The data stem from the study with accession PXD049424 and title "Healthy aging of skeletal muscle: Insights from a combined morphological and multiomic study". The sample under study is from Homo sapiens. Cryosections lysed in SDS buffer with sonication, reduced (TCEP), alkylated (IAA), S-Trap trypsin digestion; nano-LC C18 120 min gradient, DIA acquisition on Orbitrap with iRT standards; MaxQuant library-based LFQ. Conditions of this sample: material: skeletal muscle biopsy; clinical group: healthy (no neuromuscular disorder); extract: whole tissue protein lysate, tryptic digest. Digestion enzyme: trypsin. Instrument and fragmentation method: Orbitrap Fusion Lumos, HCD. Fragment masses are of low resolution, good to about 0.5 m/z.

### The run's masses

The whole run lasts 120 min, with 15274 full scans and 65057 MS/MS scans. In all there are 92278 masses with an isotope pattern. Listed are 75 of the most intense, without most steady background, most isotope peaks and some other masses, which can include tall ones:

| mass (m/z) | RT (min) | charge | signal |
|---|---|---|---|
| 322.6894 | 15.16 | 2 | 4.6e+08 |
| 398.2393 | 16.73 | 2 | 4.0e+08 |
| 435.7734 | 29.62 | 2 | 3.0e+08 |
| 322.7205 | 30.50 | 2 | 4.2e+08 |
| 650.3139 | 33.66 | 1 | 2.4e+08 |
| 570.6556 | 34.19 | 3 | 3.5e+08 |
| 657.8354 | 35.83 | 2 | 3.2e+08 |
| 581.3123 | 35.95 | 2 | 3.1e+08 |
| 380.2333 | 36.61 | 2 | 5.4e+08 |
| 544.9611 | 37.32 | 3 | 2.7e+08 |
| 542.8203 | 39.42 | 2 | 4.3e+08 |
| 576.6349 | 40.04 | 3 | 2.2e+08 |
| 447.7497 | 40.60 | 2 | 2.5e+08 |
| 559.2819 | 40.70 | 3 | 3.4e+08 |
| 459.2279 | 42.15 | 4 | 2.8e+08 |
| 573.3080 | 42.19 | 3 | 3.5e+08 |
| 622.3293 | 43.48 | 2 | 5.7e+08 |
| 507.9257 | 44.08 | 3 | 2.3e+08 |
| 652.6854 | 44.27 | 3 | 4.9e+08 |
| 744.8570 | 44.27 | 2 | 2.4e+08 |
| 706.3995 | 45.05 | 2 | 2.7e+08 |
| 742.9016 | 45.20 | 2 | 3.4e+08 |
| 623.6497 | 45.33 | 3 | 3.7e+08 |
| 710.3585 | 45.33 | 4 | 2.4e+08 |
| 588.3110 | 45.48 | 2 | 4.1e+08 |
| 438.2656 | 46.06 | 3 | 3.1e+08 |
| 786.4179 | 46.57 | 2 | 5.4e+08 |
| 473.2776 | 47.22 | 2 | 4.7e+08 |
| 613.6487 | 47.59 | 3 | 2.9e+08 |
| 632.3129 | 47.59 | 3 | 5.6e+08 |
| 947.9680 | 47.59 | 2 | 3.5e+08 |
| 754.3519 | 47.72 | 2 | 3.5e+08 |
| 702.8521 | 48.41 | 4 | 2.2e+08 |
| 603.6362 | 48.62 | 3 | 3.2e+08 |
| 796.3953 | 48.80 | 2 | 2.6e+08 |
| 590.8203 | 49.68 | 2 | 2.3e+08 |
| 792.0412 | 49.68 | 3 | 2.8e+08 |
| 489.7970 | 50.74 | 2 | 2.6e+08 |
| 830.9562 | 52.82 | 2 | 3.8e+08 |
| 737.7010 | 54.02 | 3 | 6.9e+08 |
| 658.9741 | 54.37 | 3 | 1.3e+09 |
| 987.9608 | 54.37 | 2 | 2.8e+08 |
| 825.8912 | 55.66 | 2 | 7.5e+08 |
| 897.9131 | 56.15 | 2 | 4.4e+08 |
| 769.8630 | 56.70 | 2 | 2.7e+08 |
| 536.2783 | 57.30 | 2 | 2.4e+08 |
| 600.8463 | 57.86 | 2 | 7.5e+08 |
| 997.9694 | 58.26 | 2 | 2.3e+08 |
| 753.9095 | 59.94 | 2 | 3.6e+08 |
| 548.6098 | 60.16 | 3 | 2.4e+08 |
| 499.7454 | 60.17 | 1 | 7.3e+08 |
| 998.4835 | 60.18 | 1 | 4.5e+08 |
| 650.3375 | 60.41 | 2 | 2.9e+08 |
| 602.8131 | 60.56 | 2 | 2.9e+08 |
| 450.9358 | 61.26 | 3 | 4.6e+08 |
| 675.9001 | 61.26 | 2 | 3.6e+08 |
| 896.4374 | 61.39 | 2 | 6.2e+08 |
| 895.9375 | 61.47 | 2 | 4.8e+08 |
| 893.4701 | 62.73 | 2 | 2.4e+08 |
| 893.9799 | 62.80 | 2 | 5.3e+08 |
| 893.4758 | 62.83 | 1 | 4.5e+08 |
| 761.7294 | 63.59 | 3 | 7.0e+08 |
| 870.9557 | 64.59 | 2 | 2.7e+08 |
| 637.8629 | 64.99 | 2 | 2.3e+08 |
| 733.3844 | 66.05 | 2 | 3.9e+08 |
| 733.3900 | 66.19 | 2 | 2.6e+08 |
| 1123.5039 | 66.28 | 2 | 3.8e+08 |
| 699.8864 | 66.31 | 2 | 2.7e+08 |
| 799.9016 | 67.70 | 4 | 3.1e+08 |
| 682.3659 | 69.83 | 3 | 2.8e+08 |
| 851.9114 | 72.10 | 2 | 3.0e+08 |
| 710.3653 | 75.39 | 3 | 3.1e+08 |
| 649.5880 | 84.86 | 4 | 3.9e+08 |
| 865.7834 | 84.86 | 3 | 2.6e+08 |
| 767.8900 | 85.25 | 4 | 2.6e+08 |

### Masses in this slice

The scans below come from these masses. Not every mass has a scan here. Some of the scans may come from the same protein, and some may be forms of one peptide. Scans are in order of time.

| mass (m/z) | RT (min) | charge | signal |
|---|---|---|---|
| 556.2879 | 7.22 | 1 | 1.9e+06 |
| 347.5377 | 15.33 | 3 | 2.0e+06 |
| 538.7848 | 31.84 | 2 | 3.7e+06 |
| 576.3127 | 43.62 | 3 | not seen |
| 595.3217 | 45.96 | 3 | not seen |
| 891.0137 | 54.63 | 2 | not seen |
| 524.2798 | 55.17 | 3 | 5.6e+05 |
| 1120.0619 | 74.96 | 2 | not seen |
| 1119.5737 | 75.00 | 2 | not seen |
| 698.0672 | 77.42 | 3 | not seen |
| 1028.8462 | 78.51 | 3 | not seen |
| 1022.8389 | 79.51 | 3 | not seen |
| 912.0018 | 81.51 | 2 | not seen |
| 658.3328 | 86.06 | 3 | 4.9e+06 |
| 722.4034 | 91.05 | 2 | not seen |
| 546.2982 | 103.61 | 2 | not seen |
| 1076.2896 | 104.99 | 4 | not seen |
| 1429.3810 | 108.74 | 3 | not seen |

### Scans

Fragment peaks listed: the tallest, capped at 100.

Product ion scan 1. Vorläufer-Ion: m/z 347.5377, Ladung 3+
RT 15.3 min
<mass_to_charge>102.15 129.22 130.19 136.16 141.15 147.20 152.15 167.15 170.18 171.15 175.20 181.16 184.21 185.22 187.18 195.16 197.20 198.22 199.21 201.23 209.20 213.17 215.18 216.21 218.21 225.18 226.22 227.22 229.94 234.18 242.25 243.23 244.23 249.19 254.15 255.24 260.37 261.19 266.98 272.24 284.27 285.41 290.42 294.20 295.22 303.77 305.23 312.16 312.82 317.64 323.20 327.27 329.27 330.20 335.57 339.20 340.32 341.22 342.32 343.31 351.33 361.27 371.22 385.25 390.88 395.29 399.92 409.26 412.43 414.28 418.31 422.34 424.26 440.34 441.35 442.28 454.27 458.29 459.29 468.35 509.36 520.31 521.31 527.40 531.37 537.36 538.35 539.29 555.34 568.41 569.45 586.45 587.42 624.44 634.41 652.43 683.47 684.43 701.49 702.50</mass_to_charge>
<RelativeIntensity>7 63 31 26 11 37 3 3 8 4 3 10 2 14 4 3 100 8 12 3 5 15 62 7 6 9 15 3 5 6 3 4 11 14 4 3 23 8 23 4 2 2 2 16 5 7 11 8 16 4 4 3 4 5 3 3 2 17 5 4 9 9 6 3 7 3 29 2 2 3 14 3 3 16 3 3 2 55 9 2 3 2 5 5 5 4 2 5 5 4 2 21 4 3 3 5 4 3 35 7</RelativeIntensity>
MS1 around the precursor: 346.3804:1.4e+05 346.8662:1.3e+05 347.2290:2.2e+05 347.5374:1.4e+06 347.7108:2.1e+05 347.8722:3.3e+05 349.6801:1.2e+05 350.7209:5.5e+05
Annotation: 147.20 -> y1; 260.37 -> y2; 361.27 -> y3; 181.16 -> y3^2; 458.29 -> y4; 586.45 -> y5; 294.20 -> y5^2; 701.49 -> y6; 351.33 -> y6^2; 399.92 -> y7^2; 266.98 -> y7^3; 129.22 -> y1-H2O; 440.34 -> y4-H2O; 225.18 -> b2-H2O; 102.15 -> a1; 215.18 -> a2; 312.16 -> a3; 459.29 -> y4+i; 587.42 -> y5+i; 702.50 -> y6+i
Putative IDs:
* ELPDKPTIK, 99%
Source protein: Myosin-binding protein C, fast-type (MYBPC2, Q14324)

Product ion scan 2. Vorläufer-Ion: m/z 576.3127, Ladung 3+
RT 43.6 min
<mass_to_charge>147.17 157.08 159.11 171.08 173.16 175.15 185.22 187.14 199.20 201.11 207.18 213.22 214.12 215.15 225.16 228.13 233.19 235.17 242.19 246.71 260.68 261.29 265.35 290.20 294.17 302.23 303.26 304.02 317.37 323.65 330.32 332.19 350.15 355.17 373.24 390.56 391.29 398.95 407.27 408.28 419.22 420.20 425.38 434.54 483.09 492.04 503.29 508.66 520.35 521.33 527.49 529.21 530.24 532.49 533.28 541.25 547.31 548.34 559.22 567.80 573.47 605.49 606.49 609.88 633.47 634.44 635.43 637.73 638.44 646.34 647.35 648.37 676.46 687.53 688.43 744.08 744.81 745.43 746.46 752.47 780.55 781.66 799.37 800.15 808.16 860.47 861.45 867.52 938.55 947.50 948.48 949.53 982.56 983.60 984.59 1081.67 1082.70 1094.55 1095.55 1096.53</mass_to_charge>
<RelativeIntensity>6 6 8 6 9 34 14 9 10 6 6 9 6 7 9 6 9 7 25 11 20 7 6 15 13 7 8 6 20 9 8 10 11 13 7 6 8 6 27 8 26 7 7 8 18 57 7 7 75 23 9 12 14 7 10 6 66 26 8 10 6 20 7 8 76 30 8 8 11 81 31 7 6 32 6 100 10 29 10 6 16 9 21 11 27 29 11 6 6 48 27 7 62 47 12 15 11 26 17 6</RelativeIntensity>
Annotation: 175.15 -> y1; 290.20 -> y2; 419.22 -> y3; 547.31 -> y4; 646.34 -> y5; 323.65 -> y5^2; 745.43 -> y6; 373.24 -> y6^2; 860.47 -> y7; 947.50 -> y8; 1094.55 -> y9; 294.17 -> b2; 407.27 -> b3; 520.35 -> b4; 260.68 -> b4^2; 633.47 -> b5; 317.37 -> b5^2; 780.55 -> b6; 867.52 -> b7; 434.54 -> b7^2; 982.56 -> b8; 492.04 -> b8^2; 1081.67 -> b9; 541.25 -> b9^2; 530.24 -> y4-NH3; 605.49 -> a5; 408.28 -> b3+i; 420.20 -> y3+i; 521.33 -> b4+i; 548.34 -> y4+i; 634.44 -> b5+i; 647.35 -> y5+i; 746.46 -> y6+i; 781.66 -> b6+i; 861.45 -> y7+i; 948.48 -> y8+i; 983.60 -> b8+i; 1082.70 -> b9+i; 1095.55 -> y9+i
Putative IDs:
* RHILIFSDVVQEDR, 99%
Source protein: Myosin-binding protein C, fast-type (MYBPC2, Q14324)

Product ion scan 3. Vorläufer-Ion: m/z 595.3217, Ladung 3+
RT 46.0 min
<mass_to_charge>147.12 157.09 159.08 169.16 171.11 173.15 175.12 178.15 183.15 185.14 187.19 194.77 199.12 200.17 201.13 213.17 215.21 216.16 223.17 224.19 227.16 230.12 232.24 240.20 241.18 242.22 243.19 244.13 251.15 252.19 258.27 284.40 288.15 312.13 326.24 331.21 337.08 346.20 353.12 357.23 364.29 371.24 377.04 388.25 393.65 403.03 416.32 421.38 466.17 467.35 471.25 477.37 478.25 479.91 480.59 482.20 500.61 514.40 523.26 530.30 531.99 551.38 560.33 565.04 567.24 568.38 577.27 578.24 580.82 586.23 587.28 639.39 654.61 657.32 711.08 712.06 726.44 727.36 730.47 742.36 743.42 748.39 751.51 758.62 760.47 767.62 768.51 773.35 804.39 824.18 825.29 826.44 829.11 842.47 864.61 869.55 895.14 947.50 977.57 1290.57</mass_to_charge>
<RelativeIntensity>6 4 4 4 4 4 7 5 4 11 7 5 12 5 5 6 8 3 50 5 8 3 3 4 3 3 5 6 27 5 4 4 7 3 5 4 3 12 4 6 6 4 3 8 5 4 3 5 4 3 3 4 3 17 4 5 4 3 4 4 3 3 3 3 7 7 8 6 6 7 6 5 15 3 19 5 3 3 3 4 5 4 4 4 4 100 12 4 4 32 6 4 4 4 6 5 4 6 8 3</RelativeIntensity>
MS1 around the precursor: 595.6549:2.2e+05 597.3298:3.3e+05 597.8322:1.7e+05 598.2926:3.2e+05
Annotation: 175.12 -> y1; 232.24 -> y2; 388.25 -> y3; 479.91 -> y8^2; 580.82 -> y10^2; 654.61 -> y11^2; 711.08 -> y12^2; 767.62 -> y13^2; 824.18 -> y14^2; 251.15 -> b2; 364.29 -> b3; 477.37 -> b4; 157.09 -> y1-H2O; 371.24 -> y3-NH3; 742.36 -> y6-H2O; 346.20 -> b3-H2O; 223.17 -> a2
Putative IDs:
* HILIFSDVVQEDRGR, 99%
Source protein: Myosin-binding protein C, fast-type (MYBPC2, Q14324)

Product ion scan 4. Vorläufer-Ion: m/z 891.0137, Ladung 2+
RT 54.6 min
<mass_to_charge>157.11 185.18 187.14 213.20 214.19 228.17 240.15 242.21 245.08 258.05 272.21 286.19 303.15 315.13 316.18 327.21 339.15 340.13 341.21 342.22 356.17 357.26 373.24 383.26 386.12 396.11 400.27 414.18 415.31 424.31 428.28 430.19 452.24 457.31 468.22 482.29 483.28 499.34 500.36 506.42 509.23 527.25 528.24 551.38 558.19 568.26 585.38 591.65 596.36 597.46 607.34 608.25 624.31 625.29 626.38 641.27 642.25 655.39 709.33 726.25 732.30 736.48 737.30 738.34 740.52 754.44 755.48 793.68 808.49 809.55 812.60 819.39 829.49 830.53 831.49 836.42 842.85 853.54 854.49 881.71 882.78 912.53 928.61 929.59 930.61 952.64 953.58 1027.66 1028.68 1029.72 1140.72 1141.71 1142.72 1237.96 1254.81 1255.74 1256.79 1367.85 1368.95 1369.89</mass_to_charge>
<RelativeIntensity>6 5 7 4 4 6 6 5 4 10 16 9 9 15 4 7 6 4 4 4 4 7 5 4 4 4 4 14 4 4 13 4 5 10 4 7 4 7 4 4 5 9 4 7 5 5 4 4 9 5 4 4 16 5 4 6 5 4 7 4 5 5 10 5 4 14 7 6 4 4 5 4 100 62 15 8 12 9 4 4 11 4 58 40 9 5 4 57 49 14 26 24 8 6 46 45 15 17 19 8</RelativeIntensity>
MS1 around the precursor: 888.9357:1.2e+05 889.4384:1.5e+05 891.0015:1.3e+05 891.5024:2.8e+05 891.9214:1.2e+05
Annotation: 272.21 -> y2; 400.27 -> y3; 457.31 -> y4; 585.38 -> y5; 732.30 -> y6; 829.49 -> y7; 928.61 -> y8; 1027.66 -> y9; 1140.72 -> y10; 1254.81 -> y11; 1367.85 -> y12; 286.19 -> b3; 414.18 -> b4; 527.25 -> b5; 641.27 -> b6; 754.44 -> b7; 853.54 -> b8; 952.64 -> b9; 383.26 -> y3-NH3; 509.23 -> b5-H2O; 624.31 -> b6-NH3; 736.48 -> b7-H2O; 737.30 -> b7-NH3; 836.42 -> b8-NH3; 258.05 -> a3; 499.34 -> a5; 415.31 -> b4+i; 625.29 -> b6-NH3+i; 738.34 -> b7-NH3+i; 755.48 -> b7+i; 830.53 -> y7+i; 854.49 -> b8+i; 929.59 -> y8+i; 1255.74 -> y11+i
Putative IDs:
* VGEQLNLVVPFQGKPR, 90%
Source protein: Myosin-binding protein C, fast-type (MYBPC2, Q14324)

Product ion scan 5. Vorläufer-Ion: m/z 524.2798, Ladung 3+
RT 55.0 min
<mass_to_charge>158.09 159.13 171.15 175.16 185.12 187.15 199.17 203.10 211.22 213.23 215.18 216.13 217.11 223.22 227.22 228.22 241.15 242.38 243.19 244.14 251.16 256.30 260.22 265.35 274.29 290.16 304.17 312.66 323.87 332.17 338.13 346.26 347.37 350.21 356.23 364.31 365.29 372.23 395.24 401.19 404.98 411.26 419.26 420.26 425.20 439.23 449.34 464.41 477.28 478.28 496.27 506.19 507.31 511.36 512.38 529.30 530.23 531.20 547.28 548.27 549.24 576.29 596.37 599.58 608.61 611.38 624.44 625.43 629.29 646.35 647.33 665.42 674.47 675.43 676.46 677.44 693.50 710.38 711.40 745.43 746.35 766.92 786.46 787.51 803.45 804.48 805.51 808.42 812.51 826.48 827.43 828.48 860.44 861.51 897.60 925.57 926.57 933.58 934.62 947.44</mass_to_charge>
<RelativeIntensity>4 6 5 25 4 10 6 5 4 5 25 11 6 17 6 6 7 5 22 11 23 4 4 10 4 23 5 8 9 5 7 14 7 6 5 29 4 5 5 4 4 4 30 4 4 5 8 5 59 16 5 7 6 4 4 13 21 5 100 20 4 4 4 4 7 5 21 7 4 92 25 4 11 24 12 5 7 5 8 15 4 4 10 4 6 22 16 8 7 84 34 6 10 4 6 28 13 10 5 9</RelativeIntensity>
Relative to scan 2, this peptide measures about 156.10 Da lighter. Recurring here: that scan's y2, y3, y4, y5, y5^2, y6, y7 and y8. Shifted by that mass: scan 2's b3 to 251.16 (b2 here), b4 to 364.31 (b3 here), b5 to 477.28 (b4 here), b6 to 624.44 (b5 here), b7 to 711.40 (b6 here).
Annotation: 175.16 -> y1; 290.16 -> y2; 419.26 -> y3; 547.28 -> y4; 646.35 -> y5; 323.87 -> y5^2; 745.43 -> y6; 860.44 -> y7; 947.44 -> y8; 251.16 -> b2; 364.31 -> b3; 477.28 -> b4; 624.44 -> b5; 312.66 -> b5^2; 711.40 -> b6; 356.23 -> b6^2; 826.48 -> b7; 925.57 -> b8; 158.09 -> y1-NH3; 401.19 -> y3-H2O; 529.30 -> y4-H2O; 530.23 -> y4-NH3; 629.29 -> y5-NH3; 346.26 -> b3-H2O; 808.42 -> b7-H2O; 223.22 -> a2; 449.34 -> a4; 365.29 -> b3+i; 420.26 -> y3+i; 478.28 -> b4+i; 531.20 -> y4-NH3+i; 548.27 -> y4+i; 625.43 -> b5+i; 647.33 -> y5+i; 746.35 -> y6+i; 827.43 -> b7+i; 861.51 -> y7+i; 926.57 -> b8+i
Putative IDs:
* HILIFSDVVQEDR, 99%
Source protein: Myosin-binding protein C, fast-type (MYBPC2, Q14324)

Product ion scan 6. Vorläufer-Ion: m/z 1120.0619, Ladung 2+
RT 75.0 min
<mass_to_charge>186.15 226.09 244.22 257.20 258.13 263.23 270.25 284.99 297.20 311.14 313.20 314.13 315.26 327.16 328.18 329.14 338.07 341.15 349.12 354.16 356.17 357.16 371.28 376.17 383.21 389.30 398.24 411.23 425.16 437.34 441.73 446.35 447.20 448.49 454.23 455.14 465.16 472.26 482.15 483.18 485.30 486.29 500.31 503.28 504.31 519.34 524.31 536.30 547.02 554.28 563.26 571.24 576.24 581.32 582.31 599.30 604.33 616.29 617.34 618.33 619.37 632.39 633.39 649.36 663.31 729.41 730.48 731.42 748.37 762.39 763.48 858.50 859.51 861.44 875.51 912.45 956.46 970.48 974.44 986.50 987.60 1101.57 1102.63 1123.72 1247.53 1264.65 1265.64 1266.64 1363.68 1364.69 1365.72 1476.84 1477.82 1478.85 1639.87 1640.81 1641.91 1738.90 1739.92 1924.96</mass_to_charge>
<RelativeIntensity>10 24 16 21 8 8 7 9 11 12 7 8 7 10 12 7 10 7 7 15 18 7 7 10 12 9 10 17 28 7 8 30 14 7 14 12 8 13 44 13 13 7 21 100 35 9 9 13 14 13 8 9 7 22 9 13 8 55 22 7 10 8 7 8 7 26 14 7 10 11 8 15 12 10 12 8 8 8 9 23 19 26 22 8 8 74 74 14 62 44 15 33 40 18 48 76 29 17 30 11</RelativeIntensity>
Annotation: 349.12 -> y3; 446.35 -> y4; 503.28 -> y5; 616.29 -> y6; 729.41 -> y7; 858.50 -> y8; 1265.64 -> y11; 1364.69 -> y12; 1477.82 -> y13; 1640.81 -> y14; 1739.92 -> y15; 1924.96 -> y18; 244.22 -> b3; 315.26 -> b4; 500.31 -> b7; 762.39 -> b9; 875.51 -> b10; 974.44 -> b11; 485.30 -> y5-H2O; 970.48 -> y9-NH3; 1247.53 -> y11-H2O; 226.09 -> b3-H2O; 297.20 -> b4-H2O; 354.16 -> b5-H2O; 411.23 -> b6-H2O; 482.15 -> b7-H2O; 581.32 -> b8-H2O; 1363.68 -> b14-H2O; 472.26 -> a7; 599.30 -> b8 or y6-NH3; 483.18 -> b7-H2O+i; 504.31 -> y5+i; 582.31 -> b8-H2O+i; 617.34 -> y6+i; 730.48 -> y7+i; 1266.64 -> y11+i; 1365.72 -> y12+i; 1478.85 -> y13+i; 1641.91 -> y14+i
Putative IDs:
* GSVAGGAVYLVYDQ[+0.9840]ELLGPSDK, 80%
Source protein: MICOS complex subunit MIC13 (MICOS13, Q5XKP0), if the peptide is right

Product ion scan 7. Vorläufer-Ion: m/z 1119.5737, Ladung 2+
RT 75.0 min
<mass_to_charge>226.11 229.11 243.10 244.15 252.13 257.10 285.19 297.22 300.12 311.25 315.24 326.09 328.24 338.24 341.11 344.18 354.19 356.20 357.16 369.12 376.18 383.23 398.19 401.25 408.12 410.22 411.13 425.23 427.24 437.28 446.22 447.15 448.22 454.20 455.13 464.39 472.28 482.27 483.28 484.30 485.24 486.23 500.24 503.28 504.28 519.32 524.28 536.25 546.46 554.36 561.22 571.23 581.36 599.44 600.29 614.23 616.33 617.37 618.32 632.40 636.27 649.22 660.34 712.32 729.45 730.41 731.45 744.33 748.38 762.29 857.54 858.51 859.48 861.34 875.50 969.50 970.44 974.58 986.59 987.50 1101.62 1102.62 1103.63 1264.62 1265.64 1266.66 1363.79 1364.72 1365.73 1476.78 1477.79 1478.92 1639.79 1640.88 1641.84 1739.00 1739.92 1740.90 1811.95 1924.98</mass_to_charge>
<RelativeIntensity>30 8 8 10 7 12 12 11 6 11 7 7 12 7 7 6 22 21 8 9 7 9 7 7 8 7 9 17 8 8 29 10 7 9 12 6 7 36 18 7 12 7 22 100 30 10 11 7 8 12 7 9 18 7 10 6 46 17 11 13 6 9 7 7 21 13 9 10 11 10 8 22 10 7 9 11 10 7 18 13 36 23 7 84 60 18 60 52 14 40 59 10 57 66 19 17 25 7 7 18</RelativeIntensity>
Annotation: 446.22 -> y4; 503.28 -> y5; 616.33 -> y6; 729.45 -> y7; 858.51 -> y8; 986.59 -> y9; 1101.62 -> y10; 1264.62 -> y11; 1363.79 -> y12; 1476.78 -> y13; 1639.79 -> y14; 1739.00 -> y15; 244.15 -> b3; 315.24 -> b4; 500.24 -> b7; 599.44 -> b8; 762.29 -> b9; 875.50 -> b10; 974.58 -> b11; 485.24 -> y5-H2O; 712.32 -> y7-NH3; 969.50 -> y9-NH3; 226.11 -> b3-H2O; 297.22 -> b4-H2O; 354.19 -> b5-H2O; 411.13 -> b6-H2O; 482.27 -> b7-H2O; 581.36 -> b8-H2O; 744.33 -> b9-H2O; 857.54 -> b10-H2O; 344.18 -> a5; 401.25 -> a6; 472.28 -> a7; 447.15 -> y4+i; 504.28 -> y5+i; 617.37 -> y6+i; 859.48 -> y8+i; 987.50 -> y9+i; 1102.62 -> y10+i; 1265.64 -> y11+i; 1364.72 -> y12+i; 1640.88 -> y14+i
Putative IDs:
* GSVAGGAVYLVYDQELLGPSDK, 99%
Source protein: MICOS complex subunit MIC13 (MICOS13, Q5XKP0)

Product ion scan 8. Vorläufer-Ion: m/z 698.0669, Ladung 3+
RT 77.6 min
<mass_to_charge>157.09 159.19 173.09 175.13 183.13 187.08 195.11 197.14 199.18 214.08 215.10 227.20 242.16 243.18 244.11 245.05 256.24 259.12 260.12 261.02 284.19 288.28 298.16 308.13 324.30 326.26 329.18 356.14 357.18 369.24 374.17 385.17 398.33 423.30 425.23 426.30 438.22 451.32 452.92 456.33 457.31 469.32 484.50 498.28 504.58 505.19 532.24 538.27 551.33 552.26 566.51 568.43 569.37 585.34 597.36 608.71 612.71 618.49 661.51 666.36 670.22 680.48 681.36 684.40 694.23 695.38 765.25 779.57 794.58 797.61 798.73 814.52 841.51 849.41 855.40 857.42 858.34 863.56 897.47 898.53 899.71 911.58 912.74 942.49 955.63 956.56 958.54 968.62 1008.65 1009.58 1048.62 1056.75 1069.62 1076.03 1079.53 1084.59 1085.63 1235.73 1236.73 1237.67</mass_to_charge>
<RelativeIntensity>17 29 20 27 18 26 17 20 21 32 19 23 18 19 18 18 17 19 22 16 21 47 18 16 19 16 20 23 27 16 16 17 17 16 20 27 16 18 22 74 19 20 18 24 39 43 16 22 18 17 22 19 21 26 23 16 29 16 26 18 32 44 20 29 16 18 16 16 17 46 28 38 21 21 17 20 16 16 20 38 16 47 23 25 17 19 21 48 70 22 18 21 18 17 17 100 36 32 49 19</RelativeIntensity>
Annotation: 260.12 -> y2; 618.49 -> y5; 814.52 -> y7; 911.58 -> y8; 456.33 -> y8^2; 1008.65 -> y9; 505.19 -> y9^2; 855.40 -> y16^2; 498.28 -> b4; 597.36 -> b5; 684.40 -> b6; 797.61 -> b7; 898.53 -> b8; 955.63 -> b9; 1084.59 -> b10; 243.18 -> y2-NH3; 569.37 -> y10^2 or a5; 159.19 -> imm W; 798.73 -> b7+i; 899.71 -> b8+i; 912.74 -> y8+i; 1009.58 -> y9+i; 1085.63 -> b10+i
Putative IDs:
* LRLDVSITGEPPPVATWLK, 99%
Source protein: Myosin-binding protein C, fast-type (MYBPC2, Q14324)

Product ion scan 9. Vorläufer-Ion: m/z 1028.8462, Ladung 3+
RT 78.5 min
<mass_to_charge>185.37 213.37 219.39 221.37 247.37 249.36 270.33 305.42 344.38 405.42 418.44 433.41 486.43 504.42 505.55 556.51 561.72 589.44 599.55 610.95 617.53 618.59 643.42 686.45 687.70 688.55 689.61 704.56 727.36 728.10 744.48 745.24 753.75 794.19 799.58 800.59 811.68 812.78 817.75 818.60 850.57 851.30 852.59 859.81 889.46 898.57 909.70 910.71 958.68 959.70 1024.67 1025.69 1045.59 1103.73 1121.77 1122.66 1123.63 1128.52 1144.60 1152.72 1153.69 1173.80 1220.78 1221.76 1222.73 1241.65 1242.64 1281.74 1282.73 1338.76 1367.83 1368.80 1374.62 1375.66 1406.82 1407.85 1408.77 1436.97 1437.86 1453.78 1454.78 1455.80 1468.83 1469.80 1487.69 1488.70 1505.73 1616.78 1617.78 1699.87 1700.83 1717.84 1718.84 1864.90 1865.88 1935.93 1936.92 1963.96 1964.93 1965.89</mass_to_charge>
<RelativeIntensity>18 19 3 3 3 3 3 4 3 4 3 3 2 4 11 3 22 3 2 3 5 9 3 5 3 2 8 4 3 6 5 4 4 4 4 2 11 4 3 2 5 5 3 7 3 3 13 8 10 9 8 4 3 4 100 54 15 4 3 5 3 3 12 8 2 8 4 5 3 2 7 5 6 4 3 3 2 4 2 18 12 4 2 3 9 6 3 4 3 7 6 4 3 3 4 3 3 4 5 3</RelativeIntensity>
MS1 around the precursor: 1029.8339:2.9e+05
Annotation: 305.42 -> y3; 418.44 -> y4; 505.55 -> y5; 618.59 -> y6; 689.61 -> y7; 852.59 -> y8; 909.70 -> y9; 1024.67 -> y10; 1121.77 -> y11; 561.72 -> y11^2; 1220.78 -> y12; 1367.83 -> y13; 213.37 -> b2; 556.51 -> b5; 811.68 -> b7; 1152.72 -> b10; 1338.76 -> b12; 1453.78 -> b13; 859.81 -> b15^2; 1469.80 -> b27^2; 1103.73 -> y11-H2O; 185.37 -> a2; 812.78 -> b7+i; 910.71 -> y9+i; 1025.69 -> y10+i; 1122.66 -> y11+i; 1153.69 -> b10+i; 1221.76 -> y12+i; 1368.80 -> y13+i; 1454.78 -> b13+i
Putative IDs:
* LVIDDVRPEDEGDYTFVPDGYALSLSAK, 90%
Source protein: Myosin-binding protein C, fast-type (MYBPC2, Q14324)

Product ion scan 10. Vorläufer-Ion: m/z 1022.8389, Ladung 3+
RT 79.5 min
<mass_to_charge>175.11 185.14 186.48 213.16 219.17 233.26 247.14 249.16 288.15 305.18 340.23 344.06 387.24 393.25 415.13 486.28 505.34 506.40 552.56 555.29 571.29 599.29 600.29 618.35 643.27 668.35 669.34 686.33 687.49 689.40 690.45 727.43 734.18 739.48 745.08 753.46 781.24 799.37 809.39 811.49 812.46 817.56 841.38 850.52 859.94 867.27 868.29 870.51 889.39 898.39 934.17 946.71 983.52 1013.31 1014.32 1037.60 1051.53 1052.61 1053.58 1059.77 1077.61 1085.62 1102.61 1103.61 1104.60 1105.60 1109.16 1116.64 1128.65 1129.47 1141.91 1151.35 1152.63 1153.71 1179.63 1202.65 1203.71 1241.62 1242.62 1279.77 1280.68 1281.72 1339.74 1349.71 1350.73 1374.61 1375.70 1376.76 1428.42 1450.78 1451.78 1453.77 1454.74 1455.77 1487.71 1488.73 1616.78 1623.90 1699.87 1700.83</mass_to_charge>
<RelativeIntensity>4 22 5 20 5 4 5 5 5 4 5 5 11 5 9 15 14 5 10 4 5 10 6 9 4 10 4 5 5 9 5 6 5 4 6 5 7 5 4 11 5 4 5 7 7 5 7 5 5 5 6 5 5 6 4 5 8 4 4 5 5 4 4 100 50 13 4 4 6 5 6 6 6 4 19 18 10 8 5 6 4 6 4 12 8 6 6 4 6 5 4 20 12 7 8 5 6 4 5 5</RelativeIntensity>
Compared with scan 9, this peptide measures about 18.02 Da lighter. The peaks in common include that scan's b2, b7, b10, b13, y3, y5, y6 and y7. Moved by the same mass, divided by the ion's charge: scan 9's y11 to 1103.61, y11^2 to 552.56, y12 to 1202.65, y13 to 1349.71.
Annotation: 305.18 -> y3; 505.34 -> y5; 618.35 -> y6; 689.40 -> y7; 1103.61 -> y11; 552.56 -> y11^2; 1202.65 -> y12; 1349.71 -> y13; 1450.78 -> y14; 1128.65 -> y21^2; 213.16 -> b2; 811.49 -> b7; 1037.60 -> b9; 1152.63 -> b10; 1453.77 -> b13; 1616.78 -> b14; 288.15 -> y3-NH3; 1085.62 -> y11-H2O; 185.14 -> a2; 506.40 -> y5+i; 690.45 -> y7+i; 812.46 -> b7+i; 1104.60 -> y11+i; 1153.71 -> b10+i; 1203.71 -> y12+i; 1350.73 -> y13+i; 1454.74 -> b13+i
Putative IDs:
* LVIDDVRPEDEGDYTFVPD[-18.0106]GYALSLSAK, 85%
Source protein: Myosin-binding protein C, fast-type (MYBPC2, Q14324)

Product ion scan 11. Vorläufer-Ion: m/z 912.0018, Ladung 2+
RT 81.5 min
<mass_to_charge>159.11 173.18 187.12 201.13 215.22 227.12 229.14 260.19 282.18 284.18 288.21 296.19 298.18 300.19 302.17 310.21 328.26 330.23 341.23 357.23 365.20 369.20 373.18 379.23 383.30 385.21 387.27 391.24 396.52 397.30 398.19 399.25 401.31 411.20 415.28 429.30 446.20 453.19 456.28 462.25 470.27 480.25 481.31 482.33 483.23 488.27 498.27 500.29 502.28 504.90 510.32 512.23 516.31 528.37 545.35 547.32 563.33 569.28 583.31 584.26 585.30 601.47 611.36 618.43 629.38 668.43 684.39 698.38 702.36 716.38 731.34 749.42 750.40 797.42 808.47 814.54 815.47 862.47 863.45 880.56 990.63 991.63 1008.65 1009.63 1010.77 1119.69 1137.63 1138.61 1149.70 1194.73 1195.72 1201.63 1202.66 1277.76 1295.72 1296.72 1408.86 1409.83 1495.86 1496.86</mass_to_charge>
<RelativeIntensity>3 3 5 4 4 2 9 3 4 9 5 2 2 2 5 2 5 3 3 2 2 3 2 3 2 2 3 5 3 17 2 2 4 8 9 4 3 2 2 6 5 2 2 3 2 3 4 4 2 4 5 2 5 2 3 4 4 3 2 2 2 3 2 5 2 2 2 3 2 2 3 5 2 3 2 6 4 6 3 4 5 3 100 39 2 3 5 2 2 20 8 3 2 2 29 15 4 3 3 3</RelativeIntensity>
Against scan 8, the neutral mass is about 269.19 Da lighter. Recurring here: that scan's y2, y5, y7, y9 and y9^2. Moved by the same mass: that scan's b4 to 229.14 (b2 here), b5 to 328.26 (b3 here), b6 to 415.28 (b4 here), b7 to 528.37 (b5 here), b8 to 629.38 (b6 here).
Annotation: 260.19 -> y2; 547.32 -> y4; 618.43 -> y5; 814.54 -> y7; 1008.65 -> y9; 504.90 -> y9^2; 1137.63 -> y10; 1194.73 -> y11; 1295.72 -> y12; 1408.86 -> y13; 1495.86 -> y14; 229.14 -> b2; 328.26 -> b3; 415.28 -> b4; 528.37 -> b5; 629.38 -> b6; 429.30 -> y3-NH3; 990.63 -> y9-H2O; 1119.69 -> y10-H2O; 1277.76 -> y12-H2O; 310.21 -> b3-H2O; 397.30 -> b4-H2O; 510.32 -> b5-H2O; 611.36 -> b6-H2O; 668.43 -> b7-H2O; 201.13 -> a2; 300.19 -> a3; 387.27 -> a4; 500.29 -> a5; 159.11 -> imm W; 398.19 -> b4-H2O+i; 1138.61 -> y10+i; 1195.72 -> y11+i; 1296.72 -> y12+i; 1409.83 -> y13+i; 1496.86 -> y14+i
Putative IDs:
* LDVSITGEPPPVATWLK, 99%
Source protein: Myosin-binding protein C, fast-type (MYBPC2, Q14324)

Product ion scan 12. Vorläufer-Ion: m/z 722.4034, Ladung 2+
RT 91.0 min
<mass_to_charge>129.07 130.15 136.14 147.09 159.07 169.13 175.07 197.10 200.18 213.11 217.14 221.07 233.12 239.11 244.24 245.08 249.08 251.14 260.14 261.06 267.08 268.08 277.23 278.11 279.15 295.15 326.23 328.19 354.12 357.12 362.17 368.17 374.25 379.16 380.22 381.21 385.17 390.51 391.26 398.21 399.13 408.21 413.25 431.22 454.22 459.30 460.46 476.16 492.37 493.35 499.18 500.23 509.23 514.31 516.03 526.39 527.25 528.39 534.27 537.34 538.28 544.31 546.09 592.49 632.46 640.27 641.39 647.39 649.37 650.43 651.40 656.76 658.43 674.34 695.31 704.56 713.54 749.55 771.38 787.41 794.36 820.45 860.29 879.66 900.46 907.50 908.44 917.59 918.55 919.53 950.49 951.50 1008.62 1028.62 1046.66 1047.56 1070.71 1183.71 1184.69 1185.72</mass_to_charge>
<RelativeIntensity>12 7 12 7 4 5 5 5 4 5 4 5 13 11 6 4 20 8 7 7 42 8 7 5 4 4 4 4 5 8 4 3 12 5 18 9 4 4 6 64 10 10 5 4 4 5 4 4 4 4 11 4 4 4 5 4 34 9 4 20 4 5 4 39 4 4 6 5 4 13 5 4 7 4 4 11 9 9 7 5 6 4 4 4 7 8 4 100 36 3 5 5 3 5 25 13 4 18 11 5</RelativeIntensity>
Annotation: none
Putative IDs: no confident match

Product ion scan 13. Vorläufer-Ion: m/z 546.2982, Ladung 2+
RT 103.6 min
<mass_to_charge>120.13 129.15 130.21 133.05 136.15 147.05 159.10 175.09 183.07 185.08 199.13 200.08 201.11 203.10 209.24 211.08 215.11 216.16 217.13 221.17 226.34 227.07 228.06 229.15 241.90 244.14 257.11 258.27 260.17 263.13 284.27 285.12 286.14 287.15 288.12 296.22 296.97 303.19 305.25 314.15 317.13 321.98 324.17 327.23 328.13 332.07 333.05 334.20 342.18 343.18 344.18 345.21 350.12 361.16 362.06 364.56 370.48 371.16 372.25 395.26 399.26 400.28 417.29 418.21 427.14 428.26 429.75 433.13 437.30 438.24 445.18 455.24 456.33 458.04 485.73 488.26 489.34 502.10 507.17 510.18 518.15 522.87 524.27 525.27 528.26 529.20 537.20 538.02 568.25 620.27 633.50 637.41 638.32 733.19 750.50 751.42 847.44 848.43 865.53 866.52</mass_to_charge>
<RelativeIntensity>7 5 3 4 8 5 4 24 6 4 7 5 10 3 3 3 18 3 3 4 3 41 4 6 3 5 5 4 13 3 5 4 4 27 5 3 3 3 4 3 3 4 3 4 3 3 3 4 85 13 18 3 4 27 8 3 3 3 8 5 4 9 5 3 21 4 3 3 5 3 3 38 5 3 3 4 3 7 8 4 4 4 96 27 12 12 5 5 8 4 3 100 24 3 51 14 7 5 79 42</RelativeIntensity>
Annotation: 175.09 -> y1; 361.16 -> y2; 524.27 -> y3; 637.41 -> y4; 750.50 -> y5; 865.53 -> y6; 227.07 -> b2; 342.18 -> b3; 455.24 -> b4; 568.25 -> b5; 344.18 -> y2-NH3; 507.17 -> y3-NH3; 847.44 -> y6-H2O; 324.17 -> b3-H2O; 437.30 -> b4-H2O; 199.13 -> a2; 314.15 -> a3; 136.15 -> imm Y; 159.10 -> imm W; 362.06 -> y2+i; 456.33 -> b4+i; 525.27 -> y3+i; 638.32 -> y4+i; 751.42 -> y5+i; 866.52 -> y6+i
Putative IDs:
* [+27.9949]-VVDLLYWR, 80%
Source protein: Reticulon-4 (RTN4, Q9NQC3), if the peptide is right

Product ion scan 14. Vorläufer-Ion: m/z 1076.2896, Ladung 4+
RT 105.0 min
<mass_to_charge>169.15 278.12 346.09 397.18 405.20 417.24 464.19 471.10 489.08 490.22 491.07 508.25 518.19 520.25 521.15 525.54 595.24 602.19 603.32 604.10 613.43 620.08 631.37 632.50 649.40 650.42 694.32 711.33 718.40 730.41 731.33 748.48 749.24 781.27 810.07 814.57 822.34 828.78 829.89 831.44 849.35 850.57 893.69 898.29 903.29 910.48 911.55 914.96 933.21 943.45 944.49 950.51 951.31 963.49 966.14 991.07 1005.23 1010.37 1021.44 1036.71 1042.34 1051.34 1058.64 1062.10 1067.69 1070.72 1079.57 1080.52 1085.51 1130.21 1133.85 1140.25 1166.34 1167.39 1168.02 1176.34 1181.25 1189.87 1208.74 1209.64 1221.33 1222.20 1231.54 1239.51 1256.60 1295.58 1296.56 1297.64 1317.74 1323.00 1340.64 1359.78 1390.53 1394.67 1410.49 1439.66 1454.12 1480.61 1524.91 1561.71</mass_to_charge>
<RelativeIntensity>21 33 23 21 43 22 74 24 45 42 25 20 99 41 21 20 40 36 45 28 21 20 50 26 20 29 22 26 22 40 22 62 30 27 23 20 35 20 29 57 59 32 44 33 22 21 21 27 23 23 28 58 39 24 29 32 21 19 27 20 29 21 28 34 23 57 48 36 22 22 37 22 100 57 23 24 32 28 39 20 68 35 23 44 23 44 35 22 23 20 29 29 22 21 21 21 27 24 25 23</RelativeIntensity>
Annotation: 278.12 -> y2; 464.19 -> y3; 595.24 -> y4; 694.32 -> y5; 822.34 -> y6; 893.69 -> y7; 950.51 -> y8; 1079.57 -> y9; 1208.74 -> y10; 1295.58 -> y11; 1394.67 -> y12; 914.96 -> y24^3; 649.40 -> b6; 748.48 -> b7; 849.35 -> b8; 1231.54 -> b22^2; 1340.64 -> b24^2; 1454.12 -> b26^2; 405.20 -> b4-H2O; 631.37 -> b6-H2O; 632.50 -> b6-H2O+i; 951.31 -> y8+i; 1080.52 -> y9+i; 1209.64 -> y10+i; 1296.56 -> y11+i
Putative IDs:
* EPPVLIVTPLEDQQVFVGDRVEM[+15.9949]AVEVSEEGAQVMWMK isolated at M+1, 50%
* EPPVLIVTP[+15.9949]LEDQQVFVGDRVEMAVEVSEEGAQVMWMK isolated at M+1, 40%
The doubt is over which residue is modified.
Source protein: Myosin-binding protein C, fast-type (MYBPC2, Q14324)

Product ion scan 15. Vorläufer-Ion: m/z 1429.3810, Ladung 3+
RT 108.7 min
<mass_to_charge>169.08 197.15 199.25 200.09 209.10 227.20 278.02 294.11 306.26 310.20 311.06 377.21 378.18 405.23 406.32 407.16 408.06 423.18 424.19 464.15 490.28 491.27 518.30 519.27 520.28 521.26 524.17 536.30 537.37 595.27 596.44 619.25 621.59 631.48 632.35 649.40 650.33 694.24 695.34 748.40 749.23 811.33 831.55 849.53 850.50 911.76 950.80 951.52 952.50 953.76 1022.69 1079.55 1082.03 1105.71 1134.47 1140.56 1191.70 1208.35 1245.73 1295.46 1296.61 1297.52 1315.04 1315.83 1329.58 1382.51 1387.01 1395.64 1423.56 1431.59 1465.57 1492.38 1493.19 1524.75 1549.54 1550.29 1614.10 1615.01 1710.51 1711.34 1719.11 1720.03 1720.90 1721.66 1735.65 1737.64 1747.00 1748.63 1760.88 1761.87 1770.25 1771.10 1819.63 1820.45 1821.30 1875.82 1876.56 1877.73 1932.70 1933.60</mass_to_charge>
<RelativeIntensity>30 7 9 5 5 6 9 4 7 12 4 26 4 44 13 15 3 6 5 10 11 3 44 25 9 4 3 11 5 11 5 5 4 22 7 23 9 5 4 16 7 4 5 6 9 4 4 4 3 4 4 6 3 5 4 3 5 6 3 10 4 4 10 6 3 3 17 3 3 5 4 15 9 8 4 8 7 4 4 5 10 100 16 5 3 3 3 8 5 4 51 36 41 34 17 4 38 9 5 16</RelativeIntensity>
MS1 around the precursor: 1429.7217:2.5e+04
Annotation: 278.02 -> y2; 464.15 -> y3; 595.27 -> y4; 694.24 -> y5; 951.52 -> y8; 1395.64 -> y12; 1524.75 -> y13; 1105.71 -> y19^2; 1315.04 -> y23^2; 1492.38 -> y26^2; 1719.11 -> y30^2; 1770.25 -> y31^2; 1819.63 -> y32^2; 1875.82 -> y33^2; 1932.70 -> y34^2; 227.20 -> b2; 423.18 -> b4; 536.30 -> b5; 649.40 -> b6; 748.40 -> b7; 849.53 -> b8; 1431.59 -> b13; 209.10 -> b2-H2O; 405.23 -> b4-H2O; 518.30 -> b5-H2O; 631.48 -> b6-H2O; 831.55 -> b8-H2O; 1423.56 -> precursor-H2O^3; 406.32 -> b4-H2O+i; 537.37 -> b5+i; 596.44 -> y4+i; 632.35 -> b6-H2O+i; 650.33 -> b6+i; 749.23 -> b7+i; 952.50 -> y8+i
Putative IDs:
* EPPVLIVTPLEDQQVFVGDRVEMAVEVSEEGAQ[+0.9840]VMWMK, 60%
Source protein: Myosin-binding protein C, fast-type (MYBPC2, Q14324), if the peptide is right

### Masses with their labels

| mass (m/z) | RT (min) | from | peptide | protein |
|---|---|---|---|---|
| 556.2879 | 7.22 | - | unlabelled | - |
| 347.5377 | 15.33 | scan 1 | ELPDKPTIK | MYBPC2 |
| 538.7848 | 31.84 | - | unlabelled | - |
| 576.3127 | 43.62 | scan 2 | RHILIFSDVVQEDR | MYBPC2 |
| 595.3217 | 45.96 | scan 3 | HILIFSDVVQEDRGR | MYBPC2 |
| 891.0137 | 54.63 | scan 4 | VGEQLNLVVPFQGKPR | MYBPC2 |
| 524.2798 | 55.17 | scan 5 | HILIFSDVVQEDR | MYBPC2 |
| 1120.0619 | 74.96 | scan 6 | GSVAGGAVYLVYDQ[+0.9840]ELLGPSDK (uncertain) | MICOS13, if the peptide is right |
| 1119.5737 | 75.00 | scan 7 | GSVAGGAVYLVYDQELLGPSDK | MICOS13 |
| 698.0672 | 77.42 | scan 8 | LRLDVSITGEPPPVATWLK | MYBPC2 |
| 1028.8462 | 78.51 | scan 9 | LVIDDVRPEDEGDYTFVPDGYALSLSAK | MYBPC2 |
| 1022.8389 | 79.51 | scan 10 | LVIDDVRPEDEGDYTFVPD[-18.0106]GYALSLSAK | MYBPC2 |
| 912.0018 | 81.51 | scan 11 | LDVSITGEPPPVATWLK | MYBPC2 |
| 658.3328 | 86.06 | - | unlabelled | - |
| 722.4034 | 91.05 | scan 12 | unlabelled | - |
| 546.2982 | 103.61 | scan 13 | [+27.9949]-VVDLLYWR (uncertain) | RTN4, if the peptide is right |
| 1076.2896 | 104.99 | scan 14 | EPPVLIVTPLEDQQVFVGDRVEM[+15.9949]AVEVSEEGAQVMWMK isolated at M+1 (site uncertain) | MYBPC2 |
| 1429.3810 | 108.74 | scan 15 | EPPVLIVTPLEDQQVFVGDRVEMAVEVSEEGAQ[+0.9840]VMWMK (uncertain) | MYBPC2, if the peptide is right |

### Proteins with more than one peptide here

- Scans 1, 2, 3, 4, 5, 8, 9, 10, 11 and 14: 9 peptides of Myosin-binding protein C, fast-type (MYBPC2, Q14324). These scans cover residues 79-87, 343-380, 403-418, 495-522, 562-580 and 854-869 of its 1141 residues. Scan 15 may belong here too.